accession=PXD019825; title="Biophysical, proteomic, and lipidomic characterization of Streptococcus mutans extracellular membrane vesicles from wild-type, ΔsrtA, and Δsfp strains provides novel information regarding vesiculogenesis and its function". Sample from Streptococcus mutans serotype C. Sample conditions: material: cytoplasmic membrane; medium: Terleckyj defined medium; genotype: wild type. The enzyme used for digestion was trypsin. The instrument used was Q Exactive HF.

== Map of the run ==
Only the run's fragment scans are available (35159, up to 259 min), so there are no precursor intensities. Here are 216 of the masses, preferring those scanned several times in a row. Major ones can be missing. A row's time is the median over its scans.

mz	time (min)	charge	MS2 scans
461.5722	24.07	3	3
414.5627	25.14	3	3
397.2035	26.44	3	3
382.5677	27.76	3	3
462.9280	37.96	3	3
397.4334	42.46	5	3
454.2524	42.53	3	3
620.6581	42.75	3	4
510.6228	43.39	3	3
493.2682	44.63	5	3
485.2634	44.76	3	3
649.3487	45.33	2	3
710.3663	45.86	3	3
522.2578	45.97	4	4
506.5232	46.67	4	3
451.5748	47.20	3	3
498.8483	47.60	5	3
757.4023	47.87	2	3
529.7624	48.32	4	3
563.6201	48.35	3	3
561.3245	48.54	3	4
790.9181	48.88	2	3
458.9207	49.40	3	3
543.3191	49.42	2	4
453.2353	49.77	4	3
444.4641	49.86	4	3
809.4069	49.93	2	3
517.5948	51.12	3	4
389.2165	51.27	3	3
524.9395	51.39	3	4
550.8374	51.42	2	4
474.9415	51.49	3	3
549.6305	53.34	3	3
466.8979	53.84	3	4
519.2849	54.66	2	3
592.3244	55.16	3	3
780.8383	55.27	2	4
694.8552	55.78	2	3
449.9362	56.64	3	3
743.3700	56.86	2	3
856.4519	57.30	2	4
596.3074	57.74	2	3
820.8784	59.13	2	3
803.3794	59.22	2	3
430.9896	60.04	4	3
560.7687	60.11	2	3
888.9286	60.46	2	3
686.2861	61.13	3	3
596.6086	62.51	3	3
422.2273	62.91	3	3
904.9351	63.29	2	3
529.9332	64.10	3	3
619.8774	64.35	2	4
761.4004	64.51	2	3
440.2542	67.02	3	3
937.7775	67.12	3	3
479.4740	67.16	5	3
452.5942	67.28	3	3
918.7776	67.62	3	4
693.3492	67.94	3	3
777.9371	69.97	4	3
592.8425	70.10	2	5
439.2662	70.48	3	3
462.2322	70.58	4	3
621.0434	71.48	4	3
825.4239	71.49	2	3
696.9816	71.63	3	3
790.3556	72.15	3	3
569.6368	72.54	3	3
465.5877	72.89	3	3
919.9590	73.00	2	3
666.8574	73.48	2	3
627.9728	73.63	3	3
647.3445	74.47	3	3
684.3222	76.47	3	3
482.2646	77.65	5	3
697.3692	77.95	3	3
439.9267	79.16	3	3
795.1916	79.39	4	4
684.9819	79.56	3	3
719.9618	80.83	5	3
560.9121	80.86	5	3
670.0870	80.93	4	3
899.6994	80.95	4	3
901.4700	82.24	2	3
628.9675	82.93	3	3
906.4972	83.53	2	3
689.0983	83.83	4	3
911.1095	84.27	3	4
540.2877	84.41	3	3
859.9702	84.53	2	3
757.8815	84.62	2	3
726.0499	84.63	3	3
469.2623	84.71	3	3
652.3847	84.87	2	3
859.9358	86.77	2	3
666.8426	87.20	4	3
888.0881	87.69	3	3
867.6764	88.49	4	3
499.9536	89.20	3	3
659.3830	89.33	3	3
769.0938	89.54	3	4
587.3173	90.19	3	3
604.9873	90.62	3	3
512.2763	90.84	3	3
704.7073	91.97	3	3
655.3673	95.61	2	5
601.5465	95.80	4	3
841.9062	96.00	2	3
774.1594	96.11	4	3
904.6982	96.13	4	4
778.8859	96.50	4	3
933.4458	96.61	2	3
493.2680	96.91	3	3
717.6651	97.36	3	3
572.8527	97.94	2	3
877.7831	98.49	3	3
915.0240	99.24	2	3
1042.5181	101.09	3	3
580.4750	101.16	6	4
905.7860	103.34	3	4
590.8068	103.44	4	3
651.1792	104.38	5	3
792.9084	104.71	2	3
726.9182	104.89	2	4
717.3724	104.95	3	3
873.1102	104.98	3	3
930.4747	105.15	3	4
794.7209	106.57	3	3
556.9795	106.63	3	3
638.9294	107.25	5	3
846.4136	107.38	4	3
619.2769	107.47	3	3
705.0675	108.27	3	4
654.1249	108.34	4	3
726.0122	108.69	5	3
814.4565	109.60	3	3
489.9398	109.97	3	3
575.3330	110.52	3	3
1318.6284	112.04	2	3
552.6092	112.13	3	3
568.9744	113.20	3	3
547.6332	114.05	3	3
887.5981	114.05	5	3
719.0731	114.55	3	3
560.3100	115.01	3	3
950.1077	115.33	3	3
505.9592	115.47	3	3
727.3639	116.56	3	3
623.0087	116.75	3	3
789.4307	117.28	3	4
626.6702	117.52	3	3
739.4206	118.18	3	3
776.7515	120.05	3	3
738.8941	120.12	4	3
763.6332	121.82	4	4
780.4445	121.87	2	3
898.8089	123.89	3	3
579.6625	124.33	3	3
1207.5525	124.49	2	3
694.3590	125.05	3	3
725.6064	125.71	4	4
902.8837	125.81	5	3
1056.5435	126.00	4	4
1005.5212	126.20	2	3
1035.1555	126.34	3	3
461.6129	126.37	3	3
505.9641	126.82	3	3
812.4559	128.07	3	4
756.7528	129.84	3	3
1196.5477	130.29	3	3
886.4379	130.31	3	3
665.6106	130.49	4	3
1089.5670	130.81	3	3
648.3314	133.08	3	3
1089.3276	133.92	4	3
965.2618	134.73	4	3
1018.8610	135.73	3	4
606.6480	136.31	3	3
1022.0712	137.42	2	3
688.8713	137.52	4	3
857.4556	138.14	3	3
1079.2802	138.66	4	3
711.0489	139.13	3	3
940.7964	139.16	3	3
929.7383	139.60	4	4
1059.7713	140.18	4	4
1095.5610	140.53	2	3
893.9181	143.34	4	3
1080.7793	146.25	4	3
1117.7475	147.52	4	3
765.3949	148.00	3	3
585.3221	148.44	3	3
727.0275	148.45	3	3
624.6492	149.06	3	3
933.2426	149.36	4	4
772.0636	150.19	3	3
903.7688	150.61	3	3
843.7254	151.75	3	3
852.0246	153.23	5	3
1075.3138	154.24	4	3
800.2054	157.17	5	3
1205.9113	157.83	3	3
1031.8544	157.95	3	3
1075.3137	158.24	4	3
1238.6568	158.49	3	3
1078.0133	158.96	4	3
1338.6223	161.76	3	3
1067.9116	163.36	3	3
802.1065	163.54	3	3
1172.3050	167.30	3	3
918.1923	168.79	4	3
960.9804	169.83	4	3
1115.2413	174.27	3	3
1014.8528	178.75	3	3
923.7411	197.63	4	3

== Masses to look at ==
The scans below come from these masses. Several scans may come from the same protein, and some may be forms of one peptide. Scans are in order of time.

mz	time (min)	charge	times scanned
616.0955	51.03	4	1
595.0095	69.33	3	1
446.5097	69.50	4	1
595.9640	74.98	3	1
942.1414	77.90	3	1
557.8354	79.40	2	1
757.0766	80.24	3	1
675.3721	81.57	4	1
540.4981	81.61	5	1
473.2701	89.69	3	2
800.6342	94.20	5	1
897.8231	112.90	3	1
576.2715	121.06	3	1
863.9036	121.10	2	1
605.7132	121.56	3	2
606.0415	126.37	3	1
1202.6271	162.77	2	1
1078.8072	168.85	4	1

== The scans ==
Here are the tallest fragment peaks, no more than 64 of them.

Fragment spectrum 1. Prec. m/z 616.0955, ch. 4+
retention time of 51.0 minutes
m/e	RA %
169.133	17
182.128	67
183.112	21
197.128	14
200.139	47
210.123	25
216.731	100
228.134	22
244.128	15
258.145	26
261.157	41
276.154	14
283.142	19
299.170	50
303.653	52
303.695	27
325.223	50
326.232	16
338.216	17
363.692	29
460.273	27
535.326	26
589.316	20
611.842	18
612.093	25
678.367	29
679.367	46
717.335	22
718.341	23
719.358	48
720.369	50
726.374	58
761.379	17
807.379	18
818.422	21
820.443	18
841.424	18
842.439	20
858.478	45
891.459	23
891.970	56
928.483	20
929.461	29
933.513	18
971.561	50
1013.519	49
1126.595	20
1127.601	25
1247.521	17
Best candidate: QVKPVKPSDDKLLSSIHEAIEK (very likely)
Explained peaks:
200.139: a2
210.123: b2-H2O
228.134: b2
258.145: y2-H2O
276.154: y2
325.223: internal-VKP
338.216: b3-H2O
363.692: y6++
460.273: y4
535.326: b5-NH3
589.316: y5
611.842: b11++
726.374: y6
891.459: y16++
1013.519: y9
1126.595: y10
1127.601: y10 13C

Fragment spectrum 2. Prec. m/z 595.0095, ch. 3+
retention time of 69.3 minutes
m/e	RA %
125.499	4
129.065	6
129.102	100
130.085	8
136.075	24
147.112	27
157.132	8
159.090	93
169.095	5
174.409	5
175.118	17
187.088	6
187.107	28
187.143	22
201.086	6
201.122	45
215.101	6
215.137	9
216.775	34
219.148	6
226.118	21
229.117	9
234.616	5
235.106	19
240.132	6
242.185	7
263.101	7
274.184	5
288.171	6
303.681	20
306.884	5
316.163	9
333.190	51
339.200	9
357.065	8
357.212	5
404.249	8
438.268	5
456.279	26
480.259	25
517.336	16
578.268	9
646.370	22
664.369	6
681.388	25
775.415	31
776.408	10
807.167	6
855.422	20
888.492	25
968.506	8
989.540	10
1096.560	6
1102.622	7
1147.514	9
Best candidate: DLKVPQLTIEELKEK (near certain)
Explained peaks:
129.102: y1-H2O
130.085: y1-NH3
147.112: y1
201.122: a2
229.117: b2
339.200: b3-H2O
357.212: b3
404.249: y3
438.268: b4-H2O
456.279: b4
517.336: y4
646.370: y5
664.369: y11++
681.388: b6
775.415: y6
888.492: y7
989.540: y8
1102.622: y9

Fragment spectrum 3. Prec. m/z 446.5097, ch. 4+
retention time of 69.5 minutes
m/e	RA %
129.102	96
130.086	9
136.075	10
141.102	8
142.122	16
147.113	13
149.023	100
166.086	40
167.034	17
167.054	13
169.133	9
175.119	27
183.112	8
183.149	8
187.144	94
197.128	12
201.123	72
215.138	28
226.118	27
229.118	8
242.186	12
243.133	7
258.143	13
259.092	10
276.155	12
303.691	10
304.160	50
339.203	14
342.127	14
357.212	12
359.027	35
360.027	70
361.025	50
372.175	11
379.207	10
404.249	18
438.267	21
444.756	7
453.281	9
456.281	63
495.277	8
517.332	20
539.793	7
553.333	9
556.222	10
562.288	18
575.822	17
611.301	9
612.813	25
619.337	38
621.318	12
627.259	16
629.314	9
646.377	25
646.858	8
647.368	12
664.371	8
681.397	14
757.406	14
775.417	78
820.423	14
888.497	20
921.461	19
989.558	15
The same neutral mass as scan 2, in a different charge state and at about the same time. Shared peaks include that scan's y1, y3, y4, y5, y6, y7, y8 and y11++.
Best candidate: DLKVPQLTIEELKEK (near certain)
Explained peaks:
129.102: y1-H2O
130.086: y1-NH3
147.113: y1
201.123: a2
229.118: b2
258.143: y2-H2O
276.155: y2
339.203: b3-H2O
357.212: b3
372.175: internal-IEE
379.207: y6-H2O++
404.249: y3
438.267: b4-H2O
444.756: y7++
453.281: internal-KVPQ
456.281: b4
495.277: y8++
517.332: y4
553.333: b5
646.377: y5
664.371: y11++
681.397: b6
757.406: y6-H2O
775.417: y6
888.497: y7
989.558: y8

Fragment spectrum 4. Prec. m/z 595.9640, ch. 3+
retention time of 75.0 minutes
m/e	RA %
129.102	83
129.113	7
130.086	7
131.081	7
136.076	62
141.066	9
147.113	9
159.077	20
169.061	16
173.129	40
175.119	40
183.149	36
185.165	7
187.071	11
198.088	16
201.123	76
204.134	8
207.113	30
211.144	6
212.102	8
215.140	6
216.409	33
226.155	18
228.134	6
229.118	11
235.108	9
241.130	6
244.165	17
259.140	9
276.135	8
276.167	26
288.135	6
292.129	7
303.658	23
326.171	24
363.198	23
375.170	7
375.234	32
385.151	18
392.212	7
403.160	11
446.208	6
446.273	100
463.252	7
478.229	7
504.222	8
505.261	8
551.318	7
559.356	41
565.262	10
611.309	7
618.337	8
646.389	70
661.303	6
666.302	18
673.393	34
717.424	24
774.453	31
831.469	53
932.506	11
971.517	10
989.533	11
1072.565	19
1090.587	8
Best candidate: EGFSFQTGTGGASLAVTR (near certain)
Explained peaks:
129.113: R immonium
159.077: a2
169.061: b2-H2O
173.129: internal-SL-CO
175.119: y1
187.071: b2
201.123: internal-SL
207.113: internal-FS-CO
235.108: internal-FS
259.140: y2-NH3
276.135: internal-FQ
276.167: y2
292.129: internal-GFS
375.234: y3
403.160: b4-H2O
446.273: y4
559.356: y5
646.389: y6
717.424: y7
774.453: y8
831.469: y9
971.517: y11-H2O
989.533: y11
1072.565: y12-H2O
1090.587: y12
Probable co-eluting peptide: VEPKPIDIGDYQFGFHDDVKPIASTGK/5 at m/z 595.51, with y1 147.113, y2 204.134, b2 229.118, b3 326.171, y4 392.212, y5 463.252, b5 551.318, y7 673.393

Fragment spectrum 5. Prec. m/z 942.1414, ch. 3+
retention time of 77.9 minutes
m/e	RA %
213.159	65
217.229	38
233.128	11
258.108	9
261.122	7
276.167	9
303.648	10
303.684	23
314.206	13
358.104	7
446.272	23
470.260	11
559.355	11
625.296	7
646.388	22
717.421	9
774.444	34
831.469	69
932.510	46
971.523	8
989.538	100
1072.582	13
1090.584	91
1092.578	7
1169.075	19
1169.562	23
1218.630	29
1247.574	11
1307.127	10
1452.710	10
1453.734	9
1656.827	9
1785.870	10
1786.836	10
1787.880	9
Against scan 4, this peptide measures about 1038.53 Da heavier. Shared peaks include scan 4's y4, y5, y6, y7, y8, y9, y11 and y12.
Best candidate: VITSSPYYKEGFSFQTGTGGASLAVTR (near certain)
Explained peaks:
213.159: b2
233.128: internal-PY-CO
261.122: internal-PY
276.167: y2
314.206: b3
446.272: y4
470.260: b5-H2O
559.355: y5
646.388: y6
717.421: y7
774.444: y8
831.469: y9
932.510: y10
971.523: y11-H2O
989.538: y11
1072.582: y12-H2O
1090.584: y12
1169.075: y22++
1218.630: y13
1656.827: y17
1785.870: y18

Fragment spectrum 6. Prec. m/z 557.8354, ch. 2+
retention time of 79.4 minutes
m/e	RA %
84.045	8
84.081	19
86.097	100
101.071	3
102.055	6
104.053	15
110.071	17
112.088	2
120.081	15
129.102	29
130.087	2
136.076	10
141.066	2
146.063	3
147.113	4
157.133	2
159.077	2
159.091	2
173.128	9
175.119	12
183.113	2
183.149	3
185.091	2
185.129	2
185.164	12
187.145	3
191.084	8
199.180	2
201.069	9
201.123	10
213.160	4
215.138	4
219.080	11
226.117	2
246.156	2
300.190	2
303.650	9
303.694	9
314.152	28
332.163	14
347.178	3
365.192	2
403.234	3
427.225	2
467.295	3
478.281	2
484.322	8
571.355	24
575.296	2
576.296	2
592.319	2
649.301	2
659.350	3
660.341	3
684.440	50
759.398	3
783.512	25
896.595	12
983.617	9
Best candidate: MSLVISPLVR (near certain)
Explained peaks:
86.097: L/I immonium
104.053: M immonium
112.088: R-NH3 immonium
173.128: internal-SL-CO
175.119: y1
183.113: internal-SL-H2O
185.091: internal-SP
185.164: internal-LV-CO
191.084: a2
201.069: b2-H2O
201.123: internal-SL
213.160: internal-LV
219.080: b2
300.190: internal-SLV
314.152: b3-H2O
332.163: b3
467.295: y4-NH3
484.322: y4
571.355: y5
684.440: y6
783.512: y7
896.595: y8
983.617: y9

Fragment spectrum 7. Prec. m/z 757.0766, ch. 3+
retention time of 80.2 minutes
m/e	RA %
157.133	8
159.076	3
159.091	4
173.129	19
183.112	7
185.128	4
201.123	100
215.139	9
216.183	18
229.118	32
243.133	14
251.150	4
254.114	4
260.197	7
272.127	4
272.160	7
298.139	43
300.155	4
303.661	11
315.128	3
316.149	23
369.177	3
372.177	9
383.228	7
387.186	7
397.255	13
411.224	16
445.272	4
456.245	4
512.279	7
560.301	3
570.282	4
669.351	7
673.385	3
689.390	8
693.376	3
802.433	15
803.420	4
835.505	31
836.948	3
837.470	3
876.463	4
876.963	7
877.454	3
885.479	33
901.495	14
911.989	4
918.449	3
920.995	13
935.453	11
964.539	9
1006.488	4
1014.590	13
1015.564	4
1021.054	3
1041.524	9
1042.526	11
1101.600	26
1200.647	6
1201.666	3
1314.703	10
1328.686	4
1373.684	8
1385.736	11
Best candidate: DISIAPSSIANVHEPLIDHIK (near certain)
Explained peaks:
157.133: internal-IA-CO
185.128: internal-IA
201.123: a2
229.118: b2
251.150: internal-HI
260.197: y2
272.160: internal-SIA
298.139: b3-H2O
316.149: b3
397.255: y3
411.224: b4-H2O
456.245: internal-PSSIA
512.279: y4
570.282: internal-PSSIAN
689.390: internal-PLIDHI
693.376: y12++
835.505: y7
836.948: y15++
876.463: y16-H2O++
876.963: y16-NH3++
885.479: y16++
911.989: y17-H2O++
920.995: y17++
964.539: y8
1021.054: y19++
1101.600: y9
1314.703: y11
1385.736: y12

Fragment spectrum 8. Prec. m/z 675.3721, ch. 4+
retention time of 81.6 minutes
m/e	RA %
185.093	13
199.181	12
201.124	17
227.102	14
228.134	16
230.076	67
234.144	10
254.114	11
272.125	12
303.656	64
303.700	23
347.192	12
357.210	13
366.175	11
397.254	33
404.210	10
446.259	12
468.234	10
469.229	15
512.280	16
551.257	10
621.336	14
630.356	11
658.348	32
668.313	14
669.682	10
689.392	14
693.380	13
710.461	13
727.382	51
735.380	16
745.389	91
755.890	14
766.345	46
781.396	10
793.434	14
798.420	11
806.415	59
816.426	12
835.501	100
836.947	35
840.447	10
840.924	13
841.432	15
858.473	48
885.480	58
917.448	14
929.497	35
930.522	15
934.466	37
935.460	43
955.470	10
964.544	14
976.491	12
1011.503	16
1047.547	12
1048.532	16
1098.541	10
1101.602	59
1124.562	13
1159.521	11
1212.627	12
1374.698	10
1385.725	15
Relative to scan 7, this peptide measures about 429.25 Da heavier. The peaks in common include that scan's y3, y4, y7, y8, y9, y12++, y15++ and y16++. Moved by the same mass: that scan's b3 to 745.389 (b7 here).
Best candidate: MGIKDISIAPSSIANVHEPLIDHIK (near certain)
Explained peaks:
185.093: internal-PS
201.124: internal-IS
227.102: internal-EP
254.114: internal-PSS-H2O
272.125: internal-PSS
357.210: internal-IKD
366.175: internal-VHE
397.254: y3
512.280: y4
658.348: b6
689.392: internal-PLIDHI
693.380: y12++
727.382: b7-H2O
745.389: b7
793.434: y14++
835.501: y7
836.947: y15++
858.473: b8
885.480: y16++
929.497: b9
964.544: y8
1101.602: y9

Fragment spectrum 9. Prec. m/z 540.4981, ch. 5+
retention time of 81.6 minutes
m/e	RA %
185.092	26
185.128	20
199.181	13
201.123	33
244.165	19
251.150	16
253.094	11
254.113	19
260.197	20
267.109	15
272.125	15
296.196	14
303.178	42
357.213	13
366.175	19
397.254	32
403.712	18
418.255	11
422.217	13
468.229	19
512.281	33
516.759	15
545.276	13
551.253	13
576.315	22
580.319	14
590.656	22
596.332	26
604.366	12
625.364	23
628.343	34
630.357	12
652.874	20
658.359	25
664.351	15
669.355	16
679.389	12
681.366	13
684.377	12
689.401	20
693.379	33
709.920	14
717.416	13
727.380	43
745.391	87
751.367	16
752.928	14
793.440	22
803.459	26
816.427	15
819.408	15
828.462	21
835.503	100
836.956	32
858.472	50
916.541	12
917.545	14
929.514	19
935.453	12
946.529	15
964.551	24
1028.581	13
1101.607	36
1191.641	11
The same neutral mass as scan 8, at another charge and at about the same time. Recurring here: scan 8's y3, y4, y7, y8, y9, y12++, y14++ and y15++.
Best candidate: MGIKDISIAPSSIANVHEPLIDHIK (near certain)
Explained peaks:
185.092: internal-PS
185.128: internal-IA
201.123: internal-IS
251.150: internal-HI
253.094: internal-DH
254.113: internal-PSS-H2O
260.197: y2
267.109: internal-HE
272.125: internal-PSS
357.213: internal-IKD
366.175: internal-VHE
397.254: y3
418.255: y7++
422.217: internal-ANVH
512.281: y4
545.276: b5
576.315: internal-PLIDH
590.656: y16+++
625.364: y5
658.359: b6
689.401: internal-PLIDHI
693.379: y12++
727.380: b7-H2O
745.391: b7
793.440: y14++
835.503: y7
836.956: y15++
858.472: b8
929.514: b9
946.529: y8-H2O
964.551: y8
1101.607: y9

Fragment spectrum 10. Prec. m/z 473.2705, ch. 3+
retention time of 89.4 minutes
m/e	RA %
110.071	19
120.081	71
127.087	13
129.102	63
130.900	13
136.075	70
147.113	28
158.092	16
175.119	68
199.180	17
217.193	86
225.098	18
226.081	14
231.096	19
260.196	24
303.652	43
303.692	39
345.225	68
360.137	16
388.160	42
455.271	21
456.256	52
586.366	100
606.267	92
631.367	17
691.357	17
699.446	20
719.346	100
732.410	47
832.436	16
Best candidate: SHYFALLLQGLR (near certain)
Explained peaks:
110.071: H immonium
120.081: F immonium
136.075: Y immonium
158.092: y1-NH3
175.119: y1
225.098: b2
345.225: y3
388.160: b3
455.271: y4-H2O
456.256: y4-NH3
586.366: y5
606.267: b5
691.357: a6
699.446: y6
719.346: b6
832.436: b7

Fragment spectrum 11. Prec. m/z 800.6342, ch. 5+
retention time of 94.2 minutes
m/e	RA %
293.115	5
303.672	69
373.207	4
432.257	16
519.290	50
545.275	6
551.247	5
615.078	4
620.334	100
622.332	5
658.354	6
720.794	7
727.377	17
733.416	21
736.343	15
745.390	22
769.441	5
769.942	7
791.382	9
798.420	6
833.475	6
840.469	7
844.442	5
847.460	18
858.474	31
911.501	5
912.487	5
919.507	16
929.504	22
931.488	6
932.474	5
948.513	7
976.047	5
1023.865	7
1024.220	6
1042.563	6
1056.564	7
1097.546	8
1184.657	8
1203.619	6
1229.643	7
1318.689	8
Best candidate: MGIKDISIAPSSIANVHEPLIDHIKN[+0.9840]GVVTNITSSGLR via the M+1 peak (very likely)
Explained peaks:
432.257: y4
519.290: y5
545.275: b5
620.334: y6
658.354: b6
727.377: b7-H2O
733.416: y7
745.390: b7
840.469: b8-H2O
847.460: y8
858.474: b8
911.501: b9-H2O
912.487: b9-NH3
929.504: b9
931.488: y9-NH3
932.474: b18++
948.513: y9
1023.865: y29+++
1318.689: y13

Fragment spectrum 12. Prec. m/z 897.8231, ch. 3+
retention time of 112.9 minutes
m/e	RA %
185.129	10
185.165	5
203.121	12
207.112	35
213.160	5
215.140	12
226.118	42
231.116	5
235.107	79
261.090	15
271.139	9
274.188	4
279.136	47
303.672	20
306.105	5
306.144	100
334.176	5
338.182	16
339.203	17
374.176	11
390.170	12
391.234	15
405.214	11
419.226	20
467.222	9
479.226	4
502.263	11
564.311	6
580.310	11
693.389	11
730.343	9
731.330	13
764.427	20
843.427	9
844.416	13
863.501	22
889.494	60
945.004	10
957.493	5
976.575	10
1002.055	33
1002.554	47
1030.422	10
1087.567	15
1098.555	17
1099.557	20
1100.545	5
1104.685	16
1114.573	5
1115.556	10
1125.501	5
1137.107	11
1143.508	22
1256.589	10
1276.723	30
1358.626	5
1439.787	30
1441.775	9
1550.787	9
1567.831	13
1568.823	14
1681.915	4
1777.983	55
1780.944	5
Best candidate: AYAIVGNPQPIQYGDKIVALIEYR (near certain)
Explained peaks:
185.129: internal-AI
185.165: internal-IV-CO
207.112: a2
213.160: internal-IV
226.118: internal-PQ
235.107: b2
271.139: internal-VGN
306.144: b3
338.182: y2
339.203: internal-QPI
391.234: a4
405.214: internal-IQY
419.226: b4
467.222: y3
502.263: internal-PIQY
564.311: internal-PQPIQ
580.310: y4
693.389: y5
764.427: y6
863.501: y7
889.494: y15++
945.004: y16-NH3++
976.575: y8
1002.055: y17++
1002.554: y17++ 13C
1087.567: y19++
1104.685: y9
1137.107: y20++
1276.723: y11
1439.787: y12
1567.831: y13
1568.823: y13 13C
1777.983: y15

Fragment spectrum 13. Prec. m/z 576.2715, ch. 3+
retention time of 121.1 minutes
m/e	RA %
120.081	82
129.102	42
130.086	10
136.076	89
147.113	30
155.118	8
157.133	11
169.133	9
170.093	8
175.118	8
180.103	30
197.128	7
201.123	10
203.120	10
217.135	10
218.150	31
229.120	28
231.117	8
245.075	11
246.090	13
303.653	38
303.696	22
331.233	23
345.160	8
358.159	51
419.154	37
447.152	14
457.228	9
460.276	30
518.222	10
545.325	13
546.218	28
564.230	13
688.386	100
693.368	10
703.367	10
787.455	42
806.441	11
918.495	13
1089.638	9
Best candidate: EGDYVMNMVLDEIAK (near certain)
Explained peaks:
129.102: y1-H2O
130.086: y1-NH3
136.076: Y immonium
147.113: y1
201.123: y2-NH3
203.120: internal-VM-CO
218.150: y2
229.120: internal-LD
231.117: internal-VM
245.075: internal-DE
246.090: internal-MN
331.233: y3
345.160: internal-VMN
358.159: internal-LDE
447.152: b4-H2O
457.228: internal-VLDE
460.276: y4
546.218: b5-H2O
564.230: b5
688.386: y6
787.455: y7
918.495: y8

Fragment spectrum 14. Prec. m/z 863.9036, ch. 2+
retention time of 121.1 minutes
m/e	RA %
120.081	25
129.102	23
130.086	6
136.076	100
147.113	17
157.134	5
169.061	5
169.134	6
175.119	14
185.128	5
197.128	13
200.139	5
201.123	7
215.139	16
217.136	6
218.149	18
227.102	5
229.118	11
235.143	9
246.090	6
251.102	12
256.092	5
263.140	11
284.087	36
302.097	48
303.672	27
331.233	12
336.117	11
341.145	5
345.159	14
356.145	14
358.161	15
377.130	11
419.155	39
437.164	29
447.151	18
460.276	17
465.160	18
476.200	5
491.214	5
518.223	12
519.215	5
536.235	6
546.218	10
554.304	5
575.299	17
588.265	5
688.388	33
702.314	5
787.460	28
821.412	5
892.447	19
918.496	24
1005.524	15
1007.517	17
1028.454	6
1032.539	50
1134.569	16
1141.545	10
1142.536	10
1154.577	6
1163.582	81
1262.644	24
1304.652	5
The same neutral mass as scan 13, at another charge and at about the same time. Recurring here: that scan's y1, y2, y3, y4, y6, y7 and y8.
Best candidate: EGDYVMNMVLDEIAK (near certain)
Explained peaks:
129.102: y1-H2O
130.086: y1-NH3
136.076: Y immonium
147.113: y1
157.134: internal-IA-CO
169.061: b2-H2O
185.128: internal-IA
200.139: y2-H2O
201.123: y2-NH3
218.149: y2
229.118: internal-LD
235.143: internal-YV-CO
246.090: internal-MN
263.140: internal-YV
284.087: b3-H2O
302.097: b3
331.233: y3
336.117: internal-GDY
345.159: internal-VMN
358.161: internal-LDE
377.130: internal-MNM
437.164: a4
447.151: b4-H2O
460.276: y4
465.160: b4
476.200: internal-VMNM
546.218: b5-H2O
575.299: y5
688.388: y6
787.460: y7
918.496: y8
1032.539: y9
1163.582: y10
1262.644: y11

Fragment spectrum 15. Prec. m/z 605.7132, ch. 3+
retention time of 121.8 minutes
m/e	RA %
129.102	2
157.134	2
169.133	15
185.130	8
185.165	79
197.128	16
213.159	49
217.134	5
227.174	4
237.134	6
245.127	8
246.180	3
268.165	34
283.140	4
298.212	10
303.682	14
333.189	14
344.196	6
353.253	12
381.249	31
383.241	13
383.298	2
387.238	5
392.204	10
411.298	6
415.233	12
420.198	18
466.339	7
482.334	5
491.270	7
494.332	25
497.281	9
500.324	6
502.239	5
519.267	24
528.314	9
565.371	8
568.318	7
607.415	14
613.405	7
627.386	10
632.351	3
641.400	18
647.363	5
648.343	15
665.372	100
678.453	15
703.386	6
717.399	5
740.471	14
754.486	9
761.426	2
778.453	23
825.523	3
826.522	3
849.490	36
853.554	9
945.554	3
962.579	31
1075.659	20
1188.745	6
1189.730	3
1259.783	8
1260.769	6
Best candidate: IVFPVALLLALPANHVK (near certain)
Explained peaks:
129.102: y1-H2O
157.134: internal-AL-CO
169.133: internal-PV-CO
185.130: internal-AL
185.165: a2
197.128: internal-PV
213.159: b2
217.134: internal-FP-CO
227.174: internal-LL
237.134: internal-HV
245.127: internal-FP
246.180: y2
268.165: internal-PVA
283.140: internal-PAN
298.212: internal-ALL
333.189: y6++
344.196: internal-VFP
381.249: internal-PVAL
383.241: y3
411.298: internal-ALLL
415.233: internal-FPVA
420.198: internal-PANH
494.332: internal-PVALL
497.281: y4
519.267: internal-PANHV
568.318: y5
607.415: internal-PVALLL
627.386: b6
648.343: y6-NH3
665.372: y6
740.471: b7
761.426: y7-NH3
778.453: y7
849.490: y8
853.554: b8
945.554: y9-NH3
962.579: y9
1075.659: y10
1188.745: y11
1259.783: y12

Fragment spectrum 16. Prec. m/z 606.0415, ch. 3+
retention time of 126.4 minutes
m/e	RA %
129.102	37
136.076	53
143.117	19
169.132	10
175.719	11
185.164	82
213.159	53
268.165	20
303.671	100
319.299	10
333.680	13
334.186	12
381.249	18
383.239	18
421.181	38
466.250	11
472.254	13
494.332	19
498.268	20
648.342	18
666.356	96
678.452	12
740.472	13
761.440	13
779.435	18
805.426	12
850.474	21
Relative to scan 15, this peptide measures about 0.98 Da heavier. Shared peaks include that scan's b2, b7 and y3. Moved by the same mass, divided by the ion's charge: that scan's y4 to 498.268, y6 to 666.356, y6++ to 333.680, y7 to 779.435, y8 to 850.474.
Best candidate: IVFPVALLLALPAN[+0.9840]HVK (very likely)
Explained peaks:
129.102: y1-H2O
185.164: a2
213.159: b2
268.165: internal-PVA
333.680: y6++
381.249: internal-PVAL
383.239: y3
421.181: internal-PAN[+0.9840]H
494.332: internal-PVALL
498.268: y4
666.356: y6
740.472: b7
779.435: y7
850.474: y8

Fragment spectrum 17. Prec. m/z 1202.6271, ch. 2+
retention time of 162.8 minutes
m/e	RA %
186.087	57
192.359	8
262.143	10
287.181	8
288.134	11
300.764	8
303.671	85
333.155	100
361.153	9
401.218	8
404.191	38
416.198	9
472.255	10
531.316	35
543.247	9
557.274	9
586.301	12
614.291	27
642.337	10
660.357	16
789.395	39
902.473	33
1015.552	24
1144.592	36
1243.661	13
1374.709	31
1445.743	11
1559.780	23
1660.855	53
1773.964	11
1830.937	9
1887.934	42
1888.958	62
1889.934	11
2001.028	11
Best candidate: ANFALGGITNAMVELLEEGLVDK (near certain)
Explained peaks:
186.087: b2
262.143: y2
333.155: b3
404.191: b4
531.316: y5
557.274: b6-NH3
614.291: b7-NH3
642.337: y6-H2O
660.357: y6
789.395: y7
902.473: y8
1015.552: y9
1144.592: y10
1243.661: y11
1374.709: y12
1445.743: y13
1559.780: y14
1660.855: y15
1773.964: y16
1830.937: y17
1887.934: y18
2001.028: y19

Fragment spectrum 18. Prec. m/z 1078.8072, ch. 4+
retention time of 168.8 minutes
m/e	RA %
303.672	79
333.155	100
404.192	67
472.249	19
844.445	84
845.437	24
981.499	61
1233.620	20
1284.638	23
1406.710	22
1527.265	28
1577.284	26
Best candidate: ANFALGGITNAMVELLEEGLVDKILDVQDFDHPSAVSLDR (toss-up)
Explained peaks:
333.155: b3
404.192: b4
472.249: y4-H2O
844.445: y8
845.437: b9
981.499: y9
1284.638: y23++

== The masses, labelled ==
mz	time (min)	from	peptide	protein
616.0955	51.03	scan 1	QVKPVKPSDDKLLSSIHEAIEK	cilA
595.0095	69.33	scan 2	DLKVPQLTIEELKEK	cilA
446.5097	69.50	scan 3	DLKVPQLTIEELKEK	cilA
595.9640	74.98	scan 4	EGFSFQTGTGGASLAVTR	cilA
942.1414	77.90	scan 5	VITSSPYYKEGFSFQTGTGGASLAVTR	cilA
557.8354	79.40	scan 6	MSLVISPLVR	cilA
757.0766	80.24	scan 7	DISIAPSSIANVHEPLIDHIK	cilA
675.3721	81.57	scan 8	MGIKDISIAPSSIANVHEPLIDHIK	cilA
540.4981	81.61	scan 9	MGIKDISIAPSSIANVHEPLIDHIK	cilA
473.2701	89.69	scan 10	SHYFALLLQGLR	PTS mannose/fructose/sorbose transporter subunit IIC (A0AAX1K234)
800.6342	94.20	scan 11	MGIKDISIAPSSIANVHEPLIDHIKN[+0.9840]GVVTNITSSGLR via the M+1 peak	cilA
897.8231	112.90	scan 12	AYAIVGNPQPIQYGDKIVALIEYR	cilA
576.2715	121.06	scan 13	EGDYVMNMVLDEIAK	cilA
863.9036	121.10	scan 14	EGDYVMNMVLDEIAK	cilA
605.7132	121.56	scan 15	IVFPVALLLALPANHVK	PTS mannose/fructose/sorbose transporter subunit IIC (A0AAX1K234)
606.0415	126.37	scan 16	IVFPVALLLALPAN[+0.9840]HVK	PTS mannose/fructose/sorbose transporter subunit IIC (A0AAX1K234)
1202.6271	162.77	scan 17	ANFALGGITNAMVELLEEGLVDK	cilA
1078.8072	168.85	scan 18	ANFALGGITNAMVELLEEGLVDKILDVQDFDHPSAVSLDR (uncertain)	cilA, if the peptide is right

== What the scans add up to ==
- Scans 1, 2, 3, 4, 5, 6, 7, 8, 9, 11, 12, 13, 14 and 17: 11 peptides of Citrate lyase alpha chain (cilA, Q8DUC1). These scans cover residues 37-58, 75-127, 263-289, 302-324, 409-418 and 462-500 of its 511 residues. Scan 18 may belong here too.
- Scans 10, 15 and 16: 2 peptides of PTS mannose/fructose/sorbose transporter subunit IIC (IGS65_009090, A0AAX1K234). These scans cover residues 141-169 of its 272 residues.